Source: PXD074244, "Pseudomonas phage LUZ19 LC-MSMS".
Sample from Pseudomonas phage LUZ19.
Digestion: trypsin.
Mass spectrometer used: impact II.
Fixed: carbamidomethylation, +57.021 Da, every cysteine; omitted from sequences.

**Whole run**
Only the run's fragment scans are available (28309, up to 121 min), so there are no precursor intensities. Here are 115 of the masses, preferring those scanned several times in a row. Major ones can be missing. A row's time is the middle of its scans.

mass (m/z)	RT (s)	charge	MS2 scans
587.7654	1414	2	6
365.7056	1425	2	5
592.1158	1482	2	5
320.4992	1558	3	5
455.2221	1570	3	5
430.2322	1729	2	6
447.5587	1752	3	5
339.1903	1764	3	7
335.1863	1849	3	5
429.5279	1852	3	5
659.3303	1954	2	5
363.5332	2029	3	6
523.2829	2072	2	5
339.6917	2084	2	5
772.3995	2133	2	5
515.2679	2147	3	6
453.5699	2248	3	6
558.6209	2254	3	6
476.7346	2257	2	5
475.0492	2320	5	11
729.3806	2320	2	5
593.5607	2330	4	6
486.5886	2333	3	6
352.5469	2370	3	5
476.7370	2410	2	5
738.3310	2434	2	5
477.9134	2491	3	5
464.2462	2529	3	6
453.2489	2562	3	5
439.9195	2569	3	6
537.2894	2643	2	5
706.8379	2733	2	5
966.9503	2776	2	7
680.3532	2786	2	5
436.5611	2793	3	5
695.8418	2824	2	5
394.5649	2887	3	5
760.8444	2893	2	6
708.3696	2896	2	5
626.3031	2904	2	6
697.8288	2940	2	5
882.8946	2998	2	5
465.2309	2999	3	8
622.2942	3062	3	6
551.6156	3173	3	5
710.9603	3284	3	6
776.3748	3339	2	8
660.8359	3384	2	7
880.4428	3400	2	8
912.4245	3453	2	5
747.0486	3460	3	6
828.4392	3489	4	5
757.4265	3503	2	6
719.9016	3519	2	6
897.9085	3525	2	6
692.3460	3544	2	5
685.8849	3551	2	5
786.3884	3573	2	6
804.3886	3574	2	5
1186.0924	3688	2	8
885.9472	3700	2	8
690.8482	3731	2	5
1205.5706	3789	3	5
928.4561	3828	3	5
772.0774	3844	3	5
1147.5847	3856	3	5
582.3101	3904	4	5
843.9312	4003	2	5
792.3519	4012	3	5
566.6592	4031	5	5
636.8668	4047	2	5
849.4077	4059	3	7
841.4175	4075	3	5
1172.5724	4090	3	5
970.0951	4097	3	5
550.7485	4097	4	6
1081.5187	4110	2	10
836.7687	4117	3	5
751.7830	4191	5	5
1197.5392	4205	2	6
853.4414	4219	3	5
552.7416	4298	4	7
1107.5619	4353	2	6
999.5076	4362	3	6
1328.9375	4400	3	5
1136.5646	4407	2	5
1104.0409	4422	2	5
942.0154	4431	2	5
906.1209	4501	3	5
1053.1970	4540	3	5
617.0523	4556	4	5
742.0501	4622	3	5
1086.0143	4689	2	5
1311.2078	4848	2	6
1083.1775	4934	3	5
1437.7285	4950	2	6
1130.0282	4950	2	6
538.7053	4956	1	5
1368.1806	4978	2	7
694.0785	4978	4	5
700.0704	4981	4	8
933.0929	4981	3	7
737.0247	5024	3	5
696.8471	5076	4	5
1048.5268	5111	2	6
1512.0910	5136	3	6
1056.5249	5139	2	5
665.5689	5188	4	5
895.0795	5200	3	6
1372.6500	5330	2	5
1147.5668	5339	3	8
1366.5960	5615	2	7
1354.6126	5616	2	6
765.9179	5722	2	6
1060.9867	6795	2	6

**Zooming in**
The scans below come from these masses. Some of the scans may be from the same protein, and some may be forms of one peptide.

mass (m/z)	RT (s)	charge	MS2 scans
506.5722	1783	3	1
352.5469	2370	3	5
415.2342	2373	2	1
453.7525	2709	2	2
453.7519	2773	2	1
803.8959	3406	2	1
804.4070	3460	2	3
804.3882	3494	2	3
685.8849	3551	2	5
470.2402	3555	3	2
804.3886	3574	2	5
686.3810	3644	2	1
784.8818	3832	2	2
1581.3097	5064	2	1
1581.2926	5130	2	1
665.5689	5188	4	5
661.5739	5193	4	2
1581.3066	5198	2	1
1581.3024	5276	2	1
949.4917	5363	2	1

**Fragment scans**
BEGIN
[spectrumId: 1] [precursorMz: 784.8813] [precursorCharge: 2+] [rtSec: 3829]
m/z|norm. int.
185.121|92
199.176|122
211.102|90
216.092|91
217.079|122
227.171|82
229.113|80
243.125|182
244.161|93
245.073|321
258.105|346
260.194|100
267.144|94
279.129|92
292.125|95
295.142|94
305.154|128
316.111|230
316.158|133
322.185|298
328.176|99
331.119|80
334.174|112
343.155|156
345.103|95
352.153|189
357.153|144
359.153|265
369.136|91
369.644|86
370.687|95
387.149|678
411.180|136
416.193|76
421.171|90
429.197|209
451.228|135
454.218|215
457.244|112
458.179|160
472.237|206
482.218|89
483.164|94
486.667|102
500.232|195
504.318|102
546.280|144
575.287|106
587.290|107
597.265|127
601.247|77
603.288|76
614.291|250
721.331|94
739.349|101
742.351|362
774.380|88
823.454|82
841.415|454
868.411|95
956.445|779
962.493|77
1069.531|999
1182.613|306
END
Identified fragments:
* 322.185 = y2
* 451.228 = y3
* 614.291 = y4
* 742.351 = y5
* 841.415 = y6
* 956.445 = y7
* 1069.531 = y8
* 1182.613 = y9
* 258.105 = b3
* 387.149 = b4
* 500.232 = b5
* 597.265 = y4-NH3
* 369.136 = b4-H2O
* 482.218 = b5-H2O
* 359.153 = a4
* 472.237 = a5
* 316.111 = ADE internal
* 421.171 = QYE internal
* 429.197 = ADEI internal
Call: AADEILDVQYEFR
Confidence: 99%
Protein: Tail fibre protein (gp40, A9J7D0)

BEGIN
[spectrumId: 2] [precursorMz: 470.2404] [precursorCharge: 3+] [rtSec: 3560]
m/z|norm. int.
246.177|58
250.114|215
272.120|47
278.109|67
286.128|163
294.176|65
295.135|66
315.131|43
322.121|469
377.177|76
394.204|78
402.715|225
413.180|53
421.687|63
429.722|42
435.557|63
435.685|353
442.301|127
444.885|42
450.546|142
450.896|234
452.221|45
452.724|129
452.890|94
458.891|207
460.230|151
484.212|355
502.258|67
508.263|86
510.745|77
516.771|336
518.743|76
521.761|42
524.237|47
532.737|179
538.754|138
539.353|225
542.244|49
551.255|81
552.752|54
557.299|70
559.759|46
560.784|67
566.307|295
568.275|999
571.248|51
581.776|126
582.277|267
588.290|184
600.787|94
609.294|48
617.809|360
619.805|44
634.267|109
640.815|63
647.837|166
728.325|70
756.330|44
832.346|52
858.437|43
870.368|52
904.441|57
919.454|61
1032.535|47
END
Identified fragments:
* 246.177 = y2
* 442.301 = y4
* 539.353 = y5
* 919.454 = y8
* 460.230 = y8++
* 1032.535 = y9
* 516.771 = y9++
* 566.307 = y10++
* 647.837 = y11++
* 377.177 = b3
* 870.368 = b7
* 508.263 = y9-NH3++
* 557.299 = y10-H2O++
* 250.114 = a2
Call: NYVLDINPPVVK + a calcium ion in place of two protons (+37.947 Da) (site open)
Confidence: 90%
Protein: Tail fibre protein (gp40, A9J7D0)

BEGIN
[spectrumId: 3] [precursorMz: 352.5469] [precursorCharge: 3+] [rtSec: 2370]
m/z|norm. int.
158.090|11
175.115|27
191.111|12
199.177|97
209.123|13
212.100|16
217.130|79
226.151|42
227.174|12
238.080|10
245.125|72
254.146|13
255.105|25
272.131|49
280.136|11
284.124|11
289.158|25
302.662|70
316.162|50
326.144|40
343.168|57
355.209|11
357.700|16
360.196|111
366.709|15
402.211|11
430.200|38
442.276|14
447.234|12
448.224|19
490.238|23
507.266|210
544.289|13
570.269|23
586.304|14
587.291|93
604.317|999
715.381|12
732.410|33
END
Identified fragments:
* 175.115 = y1
* 289.158 = y2
* 360.196 = y3
* 507.266 = y4
* 604.317 = y5
* 302.662 = y5++
* 732.410 = y6
* 366.709 = y6++
* 227.174 = b2
* 158.090 = y1-NH3
* 272.131 = y2-NH3
* 343.168 = y3-NH3
* 490.238 = y4-NH3
* 587.291 = y5-NH3
* 715.381 = y6-NH3
* 199.177 = a2
* 217.130 = PF-CO internal
* 226.151 = PK internal
* 245.125 = PF internal
* 316.162 = PFA internal
Call: LIPKPFANR
Confidence: 98%
Protein: Tail fibre protein (gp40, A9J7D0)

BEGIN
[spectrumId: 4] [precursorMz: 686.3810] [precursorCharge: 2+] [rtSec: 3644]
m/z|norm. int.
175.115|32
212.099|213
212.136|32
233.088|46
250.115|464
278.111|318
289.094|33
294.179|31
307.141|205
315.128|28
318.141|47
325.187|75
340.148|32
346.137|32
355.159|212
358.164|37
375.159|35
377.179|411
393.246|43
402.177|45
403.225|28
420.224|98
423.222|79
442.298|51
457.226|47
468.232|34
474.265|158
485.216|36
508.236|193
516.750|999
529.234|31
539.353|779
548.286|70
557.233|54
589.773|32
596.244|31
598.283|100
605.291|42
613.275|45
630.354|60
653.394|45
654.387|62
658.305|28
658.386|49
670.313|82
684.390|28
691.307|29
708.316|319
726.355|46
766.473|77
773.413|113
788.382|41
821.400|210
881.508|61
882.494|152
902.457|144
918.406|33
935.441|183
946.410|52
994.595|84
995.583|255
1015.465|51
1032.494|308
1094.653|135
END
Relative to scan 2, the neutral mass is about 36.95 Da lighter. Shared peaks include that scan's b3, y4 and y5. Shifted by that mass: that scan's y8 to 882.494, y9 to 995.583.
Identified fragments:
* 442.298 = y4
* 539.353 = y5
* 654.387 = y6
* 882.494 = y8
* 995.583 = y9
* 1094.653 = y10
* 278.111 = b2
* 377.179 = b3
* 605.291 = b5
* 250.115 = a2
* 294.179 = PPV internal
* 393.246 = PPVV internal
* 423.222 = IN[Deamidated]PP internal
* 457.226 = LDIN[Deamidated] internal
Call: NYVLDIN[Deamidated]PPVVK
Confidence: 75%
Other possibilities: NYVLDINPPVVK selected as M+1, 10%
The 1 Da shift has two readings: isotope or deamidation.
Protein: Tail fibre protein (gp40, A9J7D0)

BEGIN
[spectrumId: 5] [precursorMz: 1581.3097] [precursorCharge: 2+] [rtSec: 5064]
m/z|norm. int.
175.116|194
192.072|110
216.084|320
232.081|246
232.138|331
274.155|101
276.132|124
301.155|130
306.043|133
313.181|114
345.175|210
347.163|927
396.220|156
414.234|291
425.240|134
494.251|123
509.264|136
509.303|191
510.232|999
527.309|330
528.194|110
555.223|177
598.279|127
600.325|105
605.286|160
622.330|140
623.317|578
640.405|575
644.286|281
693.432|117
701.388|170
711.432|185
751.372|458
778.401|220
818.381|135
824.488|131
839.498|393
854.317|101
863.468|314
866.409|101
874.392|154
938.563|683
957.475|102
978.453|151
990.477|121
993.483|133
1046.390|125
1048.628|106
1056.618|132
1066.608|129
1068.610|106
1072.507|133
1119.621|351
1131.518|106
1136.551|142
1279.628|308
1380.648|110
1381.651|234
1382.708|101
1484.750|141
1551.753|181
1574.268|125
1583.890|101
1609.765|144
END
Identified fragments:
* 175.116 = y1
* 232.138 = y2
* 347.163 = y3
* 510.232 = y4
* 623.317 = y5
* 751.372 = y6
* 993.483 = y8
* 1381.651 = y12
* 1551.753 = y14
* 313.181 = b3
* 414.234 = b4
* 527.309 = b5
* 640.405 = b6
* 711.432 = b7
* 839.498 = b8
* 938.563 = b9
* 1066.608 = b10
* 396.220 = b4-H2O
* 509.303 = b5-H2O
* 693.432 = b7-H2O
* 1048.628 = b10-H2O
Call: AQITLLAQVQNGNMAGGITGTEELQIYN[Deamidated]GR
Confidence: 90%
Protein: Tail fibre protein (gp40, A9J7D0)

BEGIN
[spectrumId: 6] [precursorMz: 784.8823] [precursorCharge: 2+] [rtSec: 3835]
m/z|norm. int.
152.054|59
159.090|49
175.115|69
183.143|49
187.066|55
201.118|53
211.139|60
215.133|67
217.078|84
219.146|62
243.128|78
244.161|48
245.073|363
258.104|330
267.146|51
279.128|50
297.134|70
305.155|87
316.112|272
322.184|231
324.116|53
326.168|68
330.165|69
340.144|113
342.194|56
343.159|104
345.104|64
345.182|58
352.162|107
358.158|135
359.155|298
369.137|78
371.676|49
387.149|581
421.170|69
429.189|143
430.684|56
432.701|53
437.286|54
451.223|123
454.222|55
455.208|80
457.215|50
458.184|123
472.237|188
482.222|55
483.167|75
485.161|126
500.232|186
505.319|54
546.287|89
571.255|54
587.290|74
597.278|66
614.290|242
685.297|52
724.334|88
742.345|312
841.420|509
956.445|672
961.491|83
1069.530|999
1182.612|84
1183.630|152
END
The same precursor as scan 1 and at about the same time. The peaks in common include scan 1's y2, y3, y4, y5, y6, y7, y8 and y9.
Identified fragments:
* 322.184 = y2
* 451.223 = y3
* 614.290 = y4
* 742.345 = y5
* 841.420 = y6
* 956.445 = y7
* 1069.530 = y8
* 1182.612 = y9
* 258.104 = b3
* 387.149 = b4
* 500.232 = b5
* 305.155 = y2-NH3
* 597.278 = y4-NH3
* 724.334 = y5-H2O
* 369.137 = b4-H2O
* 482.222 = b5-H2O
* 359.155 = a4
* 472.237 = a5
* 245.073 = DE internal
* 316.112 = ADE internal
* 343.159 = DVQ internal
* 358.158 = DEI internal
* 421.170 = QYE internal
Call: AADEILDVQYEFR
Confidence: 99%
Protein: Tail fibre protein (gp40, A9J7D0)

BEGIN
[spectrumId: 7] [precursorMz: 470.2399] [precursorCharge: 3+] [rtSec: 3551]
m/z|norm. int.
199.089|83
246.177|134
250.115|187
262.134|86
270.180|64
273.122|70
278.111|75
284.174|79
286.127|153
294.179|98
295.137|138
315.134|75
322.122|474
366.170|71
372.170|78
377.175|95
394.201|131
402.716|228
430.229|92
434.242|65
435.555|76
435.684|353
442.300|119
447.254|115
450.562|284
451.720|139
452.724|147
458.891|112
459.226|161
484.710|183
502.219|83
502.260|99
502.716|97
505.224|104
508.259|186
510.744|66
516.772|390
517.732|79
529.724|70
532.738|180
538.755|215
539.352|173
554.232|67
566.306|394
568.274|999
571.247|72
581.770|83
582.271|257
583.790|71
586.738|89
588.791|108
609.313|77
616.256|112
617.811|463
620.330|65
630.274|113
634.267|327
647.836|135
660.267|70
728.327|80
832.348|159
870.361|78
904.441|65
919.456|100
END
Same precursor as scan 2 and at about the same time. The peaks in common include that scan's b7, y2, y4, y5, y8, y9++, y10++ and y11++.
Identified fragments:
* 246.177 = y2
* 442.300 = y4
* 539.352 = y5
* 270.180 = y5++
* 919.456 = y8
* 516.772 = y9++
* 566.306 = y10++
* 647.836 = y11++
* 278.111 = b2
* 377.175 = b3
* 870.361 = b7
* 451.720 = y8-NH3++
* 508.259 = y9-NH3++
* 250.115 = a2
* 294.179 = PPV internal
Call: NYVLDINPPVVK + a calcium ion in place of two protons (+37.947 Da) (site open)
Confidence: 90%
Protein: Tail fibre protein (gp40, A9J7D0)

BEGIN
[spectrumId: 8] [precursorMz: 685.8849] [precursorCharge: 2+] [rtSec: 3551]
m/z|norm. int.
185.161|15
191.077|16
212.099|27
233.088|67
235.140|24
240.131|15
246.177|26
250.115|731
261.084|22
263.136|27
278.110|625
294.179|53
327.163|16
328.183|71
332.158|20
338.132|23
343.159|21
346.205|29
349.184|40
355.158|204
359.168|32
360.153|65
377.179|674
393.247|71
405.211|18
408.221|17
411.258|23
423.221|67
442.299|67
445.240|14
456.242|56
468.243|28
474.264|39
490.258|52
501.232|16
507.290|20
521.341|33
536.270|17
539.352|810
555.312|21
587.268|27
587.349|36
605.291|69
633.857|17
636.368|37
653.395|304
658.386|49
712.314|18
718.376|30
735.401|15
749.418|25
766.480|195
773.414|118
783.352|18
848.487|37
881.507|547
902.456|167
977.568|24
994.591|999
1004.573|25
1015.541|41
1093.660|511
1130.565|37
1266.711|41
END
Relative to scan 7, the neutral mass is about 37.94 Da lighter. Shared peaks include that scan's b2, b3, y2, y4 and y5. Shifted by that mass: that scan's y8 to 881.507.
Identified fragments:
* 246.177 = y2
* 442.299 = y4
* 539.352 = y5
* 653.395 = y6
* 766.480 = y7
* 881.507 = y8
* 994.591 = y9
* 1093.660 = y10
* 278.110 = b2
* 377.179 = b3
* 490.258 = b4
* 605.291 = b5
* 718.376 = b6
* 636.368 = y6-NH3
* 977.568 = y9-NH3
* 261.084 = b2-NH3
* 359.168 = b3-H2O
* 360.153 = b3-NH3
* 250.115 = a2
* 349.184 = a3
* 263.136 = YV internal
* 294.179 = PPV internal
* 328.183 = VLD internal
* 343.159 = DIN internal
* 393.247 = PPVV internal
* 408.221 = NPPV internal
* 456.242 = LDIN internal
Call: NYVLDINPPVVK
Confidence: 99%
Protein: Tail fibre protein (gp40, A9J7D0)

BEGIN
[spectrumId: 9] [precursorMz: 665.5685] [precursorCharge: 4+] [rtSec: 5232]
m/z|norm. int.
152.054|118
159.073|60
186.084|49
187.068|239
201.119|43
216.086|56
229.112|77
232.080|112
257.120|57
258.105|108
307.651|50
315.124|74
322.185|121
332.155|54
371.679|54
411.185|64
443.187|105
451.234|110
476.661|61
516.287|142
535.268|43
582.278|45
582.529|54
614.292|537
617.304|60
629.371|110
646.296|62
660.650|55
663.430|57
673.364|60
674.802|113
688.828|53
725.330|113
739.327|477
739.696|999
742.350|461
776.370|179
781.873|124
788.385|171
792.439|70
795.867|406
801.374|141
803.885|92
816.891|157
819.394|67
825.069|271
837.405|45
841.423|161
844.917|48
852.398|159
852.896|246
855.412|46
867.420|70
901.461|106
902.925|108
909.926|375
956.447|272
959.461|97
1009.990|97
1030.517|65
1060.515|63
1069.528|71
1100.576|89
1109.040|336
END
Relative to scan 6, this peptide measures about 1090.49 Da heavier. Recurring here: scan 6's y2, y3, y4, y6, y7 and y8.
Identified fragments:
* 322.185 = y2
* 451.234 = y3
* 614.292 = y4
* 307.651 = y4++
* 371.679 = y5++
* 841.423 = y6
* 956.447 = y7
* 1069.528 = y8
* 535.268 = y8++
* 902.925 = y15++
* 959.461 = y16++
* 1009.990 = y17++
* 1060.515 = y18++
* 1109.040 = y19++
* 187.068 = b2
* 258.105 = b3
* 315.124 = b4
* 443.187 = b5
* 855.412 = b9
* 725.330 = y5-NH3
* 837.405 = b9-H2O
Call: DAAGQPTTLVVAADEILDVQYEFR plus a calcium ion in place of two protons (+37.947 Da), site not determined
Confidence: 90%
Protein: Tail fibre protein (gp40, A9J7D0)

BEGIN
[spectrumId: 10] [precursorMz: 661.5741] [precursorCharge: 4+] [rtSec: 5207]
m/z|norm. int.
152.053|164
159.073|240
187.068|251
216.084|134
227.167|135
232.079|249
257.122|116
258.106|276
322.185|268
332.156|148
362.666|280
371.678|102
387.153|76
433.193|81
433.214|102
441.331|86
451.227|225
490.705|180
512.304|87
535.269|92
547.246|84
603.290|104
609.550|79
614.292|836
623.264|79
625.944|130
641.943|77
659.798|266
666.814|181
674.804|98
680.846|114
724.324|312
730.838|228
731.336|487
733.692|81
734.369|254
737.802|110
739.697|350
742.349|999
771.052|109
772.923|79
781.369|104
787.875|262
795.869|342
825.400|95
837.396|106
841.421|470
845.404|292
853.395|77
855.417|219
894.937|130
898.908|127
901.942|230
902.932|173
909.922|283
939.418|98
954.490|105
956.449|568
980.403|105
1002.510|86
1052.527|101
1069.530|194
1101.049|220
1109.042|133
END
Against scan 9, the neutral mass is about 15.98 Da lighter. Recurring here: that scan's y2, y3, y4, y5++, y6, y7, y8 and y8++. Moved by the same mass, divided by the ion's charge: scan 9's y15++ to 894.937, y18++ to 1052.527, y19++ to 1101.049.
Identified fragments:
* 322.185 = y2
* 451.227 = y3
* 614.292 = y4
* 371.678 = y5++
* 841.421 = y6
* 956.449 = y7
* 1069.530 = y8
* 535.269 = y8++
* 795.869 = y13++
* 845.404 = y14++
* 894.937 = y15++
* 1052.527 = y18++
* 1101.049 = y19++
* 187.068 = b2
* 258.106 = b3
* 855.417 = b9
* 954.490 = b10
* 433.214 = y3-H2O
* 939.418 = y7-NH3
* 724.324 = b8-H2O
* 837.396 = b9-H2O
* 159.073 = a2
* 257.122 = AGQ internal
* 512.304 = PTTLV internal
Call: DAAGQPTTLVVAADEILDVQYEFR + a sodium ion in place of a proton (+21.982 Da) (site open)
Confidence: 90%
Protein: Tail fibre protein (gp40, A9J7D0)

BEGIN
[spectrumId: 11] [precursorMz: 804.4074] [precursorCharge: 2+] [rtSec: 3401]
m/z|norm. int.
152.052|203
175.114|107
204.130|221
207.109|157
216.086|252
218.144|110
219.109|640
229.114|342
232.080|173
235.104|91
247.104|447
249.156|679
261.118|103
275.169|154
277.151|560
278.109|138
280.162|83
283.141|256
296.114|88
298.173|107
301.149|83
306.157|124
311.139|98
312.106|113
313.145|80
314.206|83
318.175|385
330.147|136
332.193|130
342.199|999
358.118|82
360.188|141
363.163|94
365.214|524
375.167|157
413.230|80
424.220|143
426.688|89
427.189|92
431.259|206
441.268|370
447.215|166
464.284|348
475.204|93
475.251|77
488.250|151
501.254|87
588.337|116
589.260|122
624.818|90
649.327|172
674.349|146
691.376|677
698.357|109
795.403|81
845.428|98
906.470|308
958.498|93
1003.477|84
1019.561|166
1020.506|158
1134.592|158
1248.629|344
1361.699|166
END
Identified fragments:
* 204.130 = y2
* 318.175 = y3
* 431.259 = y4
* 691.376 = y6
* 906.470 = y8
* 1020.506 = y9
* 277.151 = b2
* 424.220 = b3
* 301.149 = y3-NH3
* 674.349 = y6-NH3
* 1003.477 = y9-NH3
* 249.156 = a2
* 375.167 = NPY internal
* 427.189 = NTNP internal
* 488.250 = NPYI internal
Call: YIFYNTNPYINGK selected as M+1
Confidence: 90%
Protein: Tail fibre protein (gp40, A9J7D0)

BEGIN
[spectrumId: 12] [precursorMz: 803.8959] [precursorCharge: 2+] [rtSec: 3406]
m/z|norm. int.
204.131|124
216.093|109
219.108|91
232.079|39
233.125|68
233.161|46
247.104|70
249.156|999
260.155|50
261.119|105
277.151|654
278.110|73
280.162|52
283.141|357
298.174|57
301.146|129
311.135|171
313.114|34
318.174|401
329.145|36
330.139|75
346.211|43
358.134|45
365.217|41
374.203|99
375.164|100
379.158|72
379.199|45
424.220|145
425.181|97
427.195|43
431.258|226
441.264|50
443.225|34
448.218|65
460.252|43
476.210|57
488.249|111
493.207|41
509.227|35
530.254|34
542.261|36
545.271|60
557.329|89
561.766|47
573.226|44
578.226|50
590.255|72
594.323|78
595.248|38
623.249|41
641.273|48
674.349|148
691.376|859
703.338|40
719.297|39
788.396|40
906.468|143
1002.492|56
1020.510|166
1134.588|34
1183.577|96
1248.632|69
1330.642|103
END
Identified fragments:
* 204.131 = y2
* 318.174 = y3
* 431.258 = y4
* 594.323 = y5
* 691.376 = y6
* 906.468 = y8
* 1020.510 = y9
* 1183.577 = y10
* 1330.642 = y11
* 277.151 = b2
* 424.220 = b3
* 301.146 = y3-NH3
* 674.349 = y6-NH3
* 788.396 = y7-NH3
* 1002.492 = y9-H2O
* 249.156 = a2
* 278.110 = YN internal
* 330.139 = NTN internal
* 374.203 = PYI internal
* 375.164 = NPY internal
* 379.158 = YNT internal
* 425.181 = FYN internal
* 427.195 = NTNP internal
* 448.218 = YING internal
* 476.210 = TNPY internal
* 488.249 = NPYI internal
* 545.271 = PYING internal
Call: YIFYNTNPYINGK
Confidence: 99%
Protein: Tail fibre protein (gp40, A9J7D0)

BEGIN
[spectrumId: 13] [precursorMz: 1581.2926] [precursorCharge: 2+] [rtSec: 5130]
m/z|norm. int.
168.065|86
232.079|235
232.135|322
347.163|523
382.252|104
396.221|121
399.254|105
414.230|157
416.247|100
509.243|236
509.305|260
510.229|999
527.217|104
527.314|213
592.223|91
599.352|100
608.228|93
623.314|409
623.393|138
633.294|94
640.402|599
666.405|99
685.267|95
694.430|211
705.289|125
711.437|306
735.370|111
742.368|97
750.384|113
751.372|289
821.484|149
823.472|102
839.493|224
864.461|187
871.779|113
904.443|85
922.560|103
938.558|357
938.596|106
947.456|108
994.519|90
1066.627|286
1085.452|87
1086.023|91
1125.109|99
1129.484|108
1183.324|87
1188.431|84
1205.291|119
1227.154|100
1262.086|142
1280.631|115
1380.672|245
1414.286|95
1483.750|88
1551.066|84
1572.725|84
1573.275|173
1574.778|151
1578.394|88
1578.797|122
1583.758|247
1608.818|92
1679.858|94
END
The same precursor as scan 5. Recurring here: scan 5's b7, b8, b9, b10, y3, y4, y5 and y6.
Identified fragments:
* 347.163 = y3
* 510.229 = y4
* 623.314 = y5
* 751.372 = y6
* 864.461 = y7
* 1280.631 = y11
* 1608.818 = y15
* 414.230 = b4
* 527.314 = b5
* 640.402 = b6
* 711.437 = b7
* 839.493 = b8
* 938.558 = b9
* 1066.627 = b10
* 396.221 = b4-H2O
* 509.305 = b5-H2O
* 821.484 = b8-H2O
Call: AQITLLAQVQNGNMAGGITGTEELQIYN[Deamidated]GR
Confidence: 85%
Protein: Tail fibre protein (gp40, A9J7D0)

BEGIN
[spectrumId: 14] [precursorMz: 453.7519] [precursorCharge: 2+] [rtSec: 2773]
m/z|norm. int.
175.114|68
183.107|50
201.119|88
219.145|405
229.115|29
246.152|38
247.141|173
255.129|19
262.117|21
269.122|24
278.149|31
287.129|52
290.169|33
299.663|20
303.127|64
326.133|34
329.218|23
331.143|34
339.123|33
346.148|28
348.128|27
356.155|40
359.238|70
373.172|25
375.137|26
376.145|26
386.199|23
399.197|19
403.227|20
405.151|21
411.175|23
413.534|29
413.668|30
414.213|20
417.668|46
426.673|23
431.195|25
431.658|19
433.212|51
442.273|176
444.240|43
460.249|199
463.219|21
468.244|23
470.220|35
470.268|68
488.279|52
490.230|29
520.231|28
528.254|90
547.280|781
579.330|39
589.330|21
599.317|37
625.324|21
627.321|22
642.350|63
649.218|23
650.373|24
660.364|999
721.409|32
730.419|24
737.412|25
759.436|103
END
Identified fragments:
* 403.227 = y3
* 460.249 = y4
* 547.280 = y5
* 660.364 = y6
* 759.436 = y7
* 247.141 = b2
* 386.199 = y3-NH3
* 642.350 = y6-H2O
* 219.145 = a2
* 229.115 = VE internal
* 373.172 = SGVE internal
Call: FVISGVER
Confidence: 99%
Protein: Tail fibre protein (gp40, A9J7D0)

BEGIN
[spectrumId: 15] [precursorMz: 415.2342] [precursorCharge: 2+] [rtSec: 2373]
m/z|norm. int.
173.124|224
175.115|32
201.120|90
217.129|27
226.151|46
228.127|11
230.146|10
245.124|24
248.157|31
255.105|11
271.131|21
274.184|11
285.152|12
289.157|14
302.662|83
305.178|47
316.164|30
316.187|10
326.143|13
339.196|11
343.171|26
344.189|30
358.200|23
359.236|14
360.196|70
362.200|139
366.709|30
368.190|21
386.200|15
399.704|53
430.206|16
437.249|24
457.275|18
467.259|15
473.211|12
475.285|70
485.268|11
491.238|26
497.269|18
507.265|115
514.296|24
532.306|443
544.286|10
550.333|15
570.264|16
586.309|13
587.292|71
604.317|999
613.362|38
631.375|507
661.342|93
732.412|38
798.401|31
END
Relative to scan 3, the neutral mass is about 226.17 Da lighter. Recurring here: that scan's y1, y2, y3, y4, y5, y5++, y6 and y6++.
Identified fragments:
* 175.115 = y1
* 289.157 = y2
* 360.196 = y3
* 507.265 = y4
* 604.317 = y5
* 302.662 = y5++
* 732.412 = y6
* 366.709 = y6++
* 226.151 = b2
* 343.171 = y3-NH3
* 587.292 = y5-NH3
* 358.200 = y6-NH3++
* 316.164 = PFA internal
* 430.206 = PFAN internal
Call: PKPFANR
Confidence: 99%
Protein: Tail fibre protein (gp40, A9J7D0)

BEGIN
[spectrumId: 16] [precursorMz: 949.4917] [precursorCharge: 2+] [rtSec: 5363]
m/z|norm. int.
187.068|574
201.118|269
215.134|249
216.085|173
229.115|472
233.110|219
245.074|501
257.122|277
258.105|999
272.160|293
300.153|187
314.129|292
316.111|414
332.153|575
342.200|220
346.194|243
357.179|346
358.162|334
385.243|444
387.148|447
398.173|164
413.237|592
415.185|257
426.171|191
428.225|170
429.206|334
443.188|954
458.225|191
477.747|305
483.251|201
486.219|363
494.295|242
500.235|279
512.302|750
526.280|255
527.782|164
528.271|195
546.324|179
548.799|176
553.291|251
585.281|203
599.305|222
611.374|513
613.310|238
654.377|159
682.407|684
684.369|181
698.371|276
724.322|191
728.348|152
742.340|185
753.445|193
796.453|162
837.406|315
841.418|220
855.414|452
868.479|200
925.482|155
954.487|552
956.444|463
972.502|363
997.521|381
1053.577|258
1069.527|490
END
Relative to scan 10, the neutral mass is about 745.30 Da lighter. Shared peaks include that scan's b2, b3, b9 and b10.
Identified fragments:
* 233.110 = y2
* 346.194 = y3
* 187.068 = b2
* 258.105 = b3
* 443.188 = b5
* 742.340 = b8
* 855.414 = b9
* 954.487 = b10
* 1053.577 = b11
* 724.322 = b8-H2O
* 837.406 = b9-H2O
* 257.122 = AGQ internal
* 300.153 = PTT internal
* 316.111 = ADE internal
* 342.200 = ILD internal
* 387.148 = AADE internal
* 413.237 = PTTL internal
* 512.302 = PTTLV internal
* 611.374 = PTTLVV internal
Call: DAAGQPTTLVVAADEILDV
Confidence: 99%
Protein: Tail fibre protein (gp40, A9J7D0)

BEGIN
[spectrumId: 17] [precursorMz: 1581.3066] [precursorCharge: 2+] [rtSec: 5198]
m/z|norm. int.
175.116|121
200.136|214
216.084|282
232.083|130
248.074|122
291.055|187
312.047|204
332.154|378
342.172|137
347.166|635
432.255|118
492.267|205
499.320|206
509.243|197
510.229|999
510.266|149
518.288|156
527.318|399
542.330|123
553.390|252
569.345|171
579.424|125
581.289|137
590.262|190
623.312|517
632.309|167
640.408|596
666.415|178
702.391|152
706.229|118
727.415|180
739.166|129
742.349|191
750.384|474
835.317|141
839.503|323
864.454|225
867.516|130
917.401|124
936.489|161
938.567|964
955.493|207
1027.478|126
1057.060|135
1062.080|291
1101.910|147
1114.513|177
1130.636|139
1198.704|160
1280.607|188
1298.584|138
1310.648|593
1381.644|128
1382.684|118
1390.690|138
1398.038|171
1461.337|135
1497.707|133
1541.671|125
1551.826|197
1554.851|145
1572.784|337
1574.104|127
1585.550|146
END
Identified fragments:
* 175.116 = y1
* 347.166 = y3
* 510.229 = y4
* 623.312 = y5
* 864.454 = y7
* 1280.607 = y11
* 1381.644 = y12
* 527.318 = b5
* 640.408 = b6
* 839.503 = b8
* 938.567 = b9
* 499.320 = a5
* 1572.784 = precursor-NH3++
Call: AQITLLAQVQNGNMAGGITGTEELQIYN[Deamidated]GR
Confidence: 35%
Protein: Tail fibre protein (gp40, A9J7D0), if the peptide is right

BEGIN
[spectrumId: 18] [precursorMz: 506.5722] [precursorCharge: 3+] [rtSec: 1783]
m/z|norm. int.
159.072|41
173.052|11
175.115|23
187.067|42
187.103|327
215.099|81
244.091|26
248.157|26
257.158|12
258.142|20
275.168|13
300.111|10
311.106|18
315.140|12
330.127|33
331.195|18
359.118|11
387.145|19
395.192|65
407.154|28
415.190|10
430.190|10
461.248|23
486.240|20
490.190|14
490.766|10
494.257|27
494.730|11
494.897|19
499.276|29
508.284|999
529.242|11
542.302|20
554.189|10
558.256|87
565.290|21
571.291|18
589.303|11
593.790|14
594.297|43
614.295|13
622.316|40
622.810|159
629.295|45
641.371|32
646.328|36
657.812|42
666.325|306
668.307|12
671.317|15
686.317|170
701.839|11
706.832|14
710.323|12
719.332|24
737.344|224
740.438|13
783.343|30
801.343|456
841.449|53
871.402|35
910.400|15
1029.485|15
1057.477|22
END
Identified fragments:
* 275.168 = y2
* 461.248 = y3
* 589.303 = y4
* 646.328 = y5
* 594.297 = y10++
* 622.810 = y11++
* 666.325 = y12++
* 701.839 = y13++
* 1057.477 = b11
* 529.242 = b11++
* 686.317 = b13++
* 257.158 = y2-H2O
* 258.142 = y2-NH3
* 629.295 = y5-NH3
* 614.295 = y11-NH3++
* 657.812 = y12-NH3++
Call: DASGGNVRDGQWQK
Confidence: 99%
Protein: Tail fibre protein (gp40, A9J7D0)

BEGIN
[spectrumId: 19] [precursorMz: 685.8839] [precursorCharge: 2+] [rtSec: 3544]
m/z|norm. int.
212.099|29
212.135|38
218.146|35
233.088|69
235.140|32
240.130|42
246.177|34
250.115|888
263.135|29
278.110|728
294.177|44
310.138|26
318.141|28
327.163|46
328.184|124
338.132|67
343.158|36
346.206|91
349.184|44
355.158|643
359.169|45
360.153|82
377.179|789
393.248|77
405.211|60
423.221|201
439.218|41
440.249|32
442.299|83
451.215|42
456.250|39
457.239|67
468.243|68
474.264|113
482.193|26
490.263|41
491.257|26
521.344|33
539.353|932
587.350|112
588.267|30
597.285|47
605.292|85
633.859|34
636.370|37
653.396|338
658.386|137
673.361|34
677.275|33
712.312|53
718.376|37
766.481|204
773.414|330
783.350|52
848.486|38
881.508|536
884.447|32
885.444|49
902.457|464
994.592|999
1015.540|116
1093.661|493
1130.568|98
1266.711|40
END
Same precursor as scan 8 and at about the same time. Shared peaks include that scan's y2, y4, y5, y6, y7, y8, y9 and y10.
Identified fragments:
* 246.177 = y2
* 442.299 = y4
* 539.353 = y5
* 653.396 = y6
* 766.481 = y7
* 881.508 = y8
* 994.592 = y9
* 1093.661 = y10
* 278.110 = b2
* 377.179 = b3
* 490.263 = b4
* 605.292 = b5
* 718.376 = b6
* 636.370 = y6-NH3
* 359.169 = b3-H2O
* 360.153 = b3-NH3
* 588.267 = b5-NH3
* 250.115 = a2
* 349.184 = a3
* 328.184 = VLD internal
* 343.158 = DIN internal
* 393.248 = PPVV internal
Call: NYVLDINPPVVK
Confidence: 99%
Protein: Tail fibre protein (gp40, A9J7D0)

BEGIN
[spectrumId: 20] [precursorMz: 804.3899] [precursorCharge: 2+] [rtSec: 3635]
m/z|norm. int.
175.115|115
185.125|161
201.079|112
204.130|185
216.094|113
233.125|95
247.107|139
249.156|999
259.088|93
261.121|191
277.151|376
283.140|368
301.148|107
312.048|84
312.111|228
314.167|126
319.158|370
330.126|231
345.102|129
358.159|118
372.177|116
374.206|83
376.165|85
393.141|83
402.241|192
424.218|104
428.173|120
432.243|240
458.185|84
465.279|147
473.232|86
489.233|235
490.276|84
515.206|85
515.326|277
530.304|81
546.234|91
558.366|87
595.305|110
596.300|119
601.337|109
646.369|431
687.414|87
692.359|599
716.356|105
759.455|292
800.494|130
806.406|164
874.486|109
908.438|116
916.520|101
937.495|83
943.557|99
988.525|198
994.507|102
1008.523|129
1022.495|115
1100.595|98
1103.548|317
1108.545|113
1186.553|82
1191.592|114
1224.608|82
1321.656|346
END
Against scan 12, the neutral mass is about 0.99 Da heavier. Recurring here: that scan's b2, b3 and y2. Moved by the same mass: scan 12's y3 to 319.158, y4 to 432.243, y5 to 595.305, y6 to 692.359.
Identified fragments:
* 204.130 = y2
* 319.158 = y3
* 432.243 = y4
* 595.305 = y5
* 692.359 = y6
* 806.406 = y7
* 277.151 = b2
* 424.218 = b3
* 301.148 = y3-H2O
* 249.156 = a2
* 374.206 = PYI internal
* 489.233 = PYIN[Deamidated] internal
Call: YIFYNTNPYIN[Deamidated]GK
Confidence: 90%
Protein: Tail fibre protein (gp40, A9J7D0)

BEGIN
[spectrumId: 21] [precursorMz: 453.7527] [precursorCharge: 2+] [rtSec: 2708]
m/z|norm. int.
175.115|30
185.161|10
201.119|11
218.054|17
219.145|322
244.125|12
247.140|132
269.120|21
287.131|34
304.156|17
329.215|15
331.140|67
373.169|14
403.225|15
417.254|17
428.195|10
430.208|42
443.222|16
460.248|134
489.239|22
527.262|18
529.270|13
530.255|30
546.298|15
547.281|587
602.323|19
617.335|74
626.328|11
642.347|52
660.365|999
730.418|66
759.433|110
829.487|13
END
The same precursor as scan 14. Shared peaks include scan 14's b2, y3, y4, y5, y6 and y7.
Identified fragments:
* 175.115 = y1
* 304.156 = y2
* 403.225 = y3
* 460.248 = y4
* 547.281 = y5
* 660.365 = y6
* 759.433 = y7
* 247.140 = b2
* 287.131 = y2-NH3
* 443.222 = y4-NH3
* 529.270 = y5-H2O
* 530.255 = y5-NH3
* 642.347 = y6-H2O
* 219.145 = a2
* 244.125 = SGV internal
* 373.169 = SGVE internal
Call: FVISGVER
Confidence: 99%
Protein: Tail fibre protein (gp40, A9J7D0)
Probable co-eluting peptide: CGLVPVLAENRK, 3+, precursor 452.58. Ions: b3 331.140, y3 417.254, b4 430.208, b5 527.262, y4 546.298, y5 617.335, b6 626.328, y6 730.418, y7 829.487

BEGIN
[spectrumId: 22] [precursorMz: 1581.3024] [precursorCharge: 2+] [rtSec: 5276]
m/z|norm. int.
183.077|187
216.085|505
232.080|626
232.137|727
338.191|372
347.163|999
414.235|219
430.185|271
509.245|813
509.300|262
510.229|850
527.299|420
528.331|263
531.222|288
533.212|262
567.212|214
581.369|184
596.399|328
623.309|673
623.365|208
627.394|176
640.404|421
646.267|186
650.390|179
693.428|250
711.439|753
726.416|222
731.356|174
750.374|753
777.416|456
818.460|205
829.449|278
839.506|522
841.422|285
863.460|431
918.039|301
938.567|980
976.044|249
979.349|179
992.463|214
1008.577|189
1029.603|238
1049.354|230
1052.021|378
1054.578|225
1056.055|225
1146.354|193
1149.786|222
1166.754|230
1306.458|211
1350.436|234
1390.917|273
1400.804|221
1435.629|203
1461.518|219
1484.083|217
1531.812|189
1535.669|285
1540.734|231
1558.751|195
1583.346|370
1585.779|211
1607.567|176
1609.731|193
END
The same precursor as scan 5, but 4 min later. Recurring here: that scan's b6, b7, b8, b9, y2, y3, y4 and y5.
Identified fragments:
* 232.137 = y2
* 347.163 = y3
* 510.229 = y4
* 623.309 = y5
* 414.235 = b4
* 640.404 = b6
* 711.439 = b7
* 839.506 = b8
* 938.567 = b9
* 183.077 = b2-NH3
* 509.300 = b5-H2O
* 623.365 = b6-NH3
* 693.428 = b7-H2O
Call: AQITLLAQVQNGNMAGGITGTEELQIYN[Deamidated]GR
Confidence: 85%
Protein: Tail fibre protein (gp40, A9J7D0)

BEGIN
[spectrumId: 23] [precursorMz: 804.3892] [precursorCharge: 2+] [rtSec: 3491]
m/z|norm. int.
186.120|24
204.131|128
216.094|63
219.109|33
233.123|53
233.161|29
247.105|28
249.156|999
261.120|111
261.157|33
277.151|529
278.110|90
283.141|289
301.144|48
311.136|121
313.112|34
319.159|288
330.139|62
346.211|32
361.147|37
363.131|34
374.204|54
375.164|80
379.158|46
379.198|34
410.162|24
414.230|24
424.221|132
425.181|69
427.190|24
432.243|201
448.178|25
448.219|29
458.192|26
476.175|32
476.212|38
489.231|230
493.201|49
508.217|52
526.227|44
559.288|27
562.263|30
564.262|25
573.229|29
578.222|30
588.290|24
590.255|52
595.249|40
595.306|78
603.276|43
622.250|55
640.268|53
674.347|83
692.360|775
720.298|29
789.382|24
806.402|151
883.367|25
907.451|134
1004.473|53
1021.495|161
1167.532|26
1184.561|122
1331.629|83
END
Same precursor as scan 20, but 2 min earlier. Shared peaks include scan 20's b2, b3, y2, y3, y4, y5, y6 and y7.
Identified fragments:
* 204.131 = y2
* 319.159 = y3
* 432.243 = y4
* 595.306 = y5
* 692.360 = y6
* 806.402 = y7
* 907.451 = y8
* 1021.495 = y9
* 1184.561 = y10
* 1331.629 = y11
* 277.151 = b2
* 424.221 = b3
* 414.230 = y4-H2O
* 789.382 = y7-NH3
* 1004.473 = y9-NH3
* 1167.532 = y10-NH3
* 249.156 = a2
* 261.157 = IF internal
* 278.110 = YN internal
* 283.141 = FY-CO internal
* 311.136 = FY internal
* 330.139 = NTN internal
* 361.147 = YNT-H2O internal
* 374.204 = PYI internal
* 375.164 = NPY internal
* 379.158 = YNT internal
* 425.181 = FYN internal
* 427.190 = NTNP internal
* 476.212 = TNPY internal
* 489.231 = PYIN[Deamidated] internal
* 493.201 = YNTN internal
* 526.227 = FYNT internal
Call: YIFYNTNPYIN[Deamidated]GK
Confidence: 99%
Protein: Tail fibre protein (gp40, A9J7D0)

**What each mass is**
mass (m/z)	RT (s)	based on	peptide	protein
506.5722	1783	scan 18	DASGGNVRDGQWQK	gp40
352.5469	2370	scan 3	LIPKPFANR	gp40
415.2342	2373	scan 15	PKPFANR	gp40
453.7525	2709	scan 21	FVISGVER	gp40
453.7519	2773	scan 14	FVISGVER	gp40
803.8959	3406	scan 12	YIFYNTNPYINGK	gp40
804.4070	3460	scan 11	YIFYNTNPYINGK selected as M+1	gp40
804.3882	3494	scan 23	YIFYNTNPYIN[Deamidated]GK	gp40
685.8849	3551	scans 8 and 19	NYVLDINPPVVK	gp40
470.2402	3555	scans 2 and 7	NYVLDINPPVVK plus a calcium ion in place of two protons (+37.947 Da), site not determined	gp40
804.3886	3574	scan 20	YIFYNTNPYIN[Deamidated]GK	gp40
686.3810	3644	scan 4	NYVLDIN[Deamidated]PPVVK (uncertain)	gp40
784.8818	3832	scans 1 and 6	AADEILDVQYEFR	gp40
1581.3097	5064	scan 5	AQITLLAQVQNGNMAGGITGTEELQIYN[Deamidated]GR	gp40
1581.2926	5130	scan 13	AQITLLAQVQNGNMAGGITGTEELQIYN[Deamidated]GR	gp40
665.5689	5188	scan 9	DAAGQPTTLVVAADEILDVQYEFR plus a calcium ion in place of two protons (+37.947 Da), site not determined	gp40
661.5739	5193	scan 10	DAAGQPTTLVVAADEILDVQYEFR and a sodium ion in place of a proton (+21.982 Da), position not fixed by the fragments	gp40
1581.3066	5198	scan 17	AQITLLAQVQNGNMAGGITGTEELQIYN[Deamidated]GR (only a guess)	gp40, if the peptide is right
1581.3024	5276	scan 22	AQITLLAQVQNGNMAGGITGTEELQIYN[Deamidated]GR	gp40
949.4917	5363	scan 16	DAAGQPTTLVVAADEILDV	gp40

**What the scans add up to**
- Scans 1, 2, 3, 4, 5, 6, 7, 8, 9, 10, 11, 12, 13, 14, 15, 16, 18, 19, 20, 21, 22 and 23: 10 peptides of Tail fibre protein (gp40, A9J7D0). These scans cover residues 144-167, 178-185, 189-197, 205-231 and 243-284 of its 301 residues. Scan 17 may belong here too.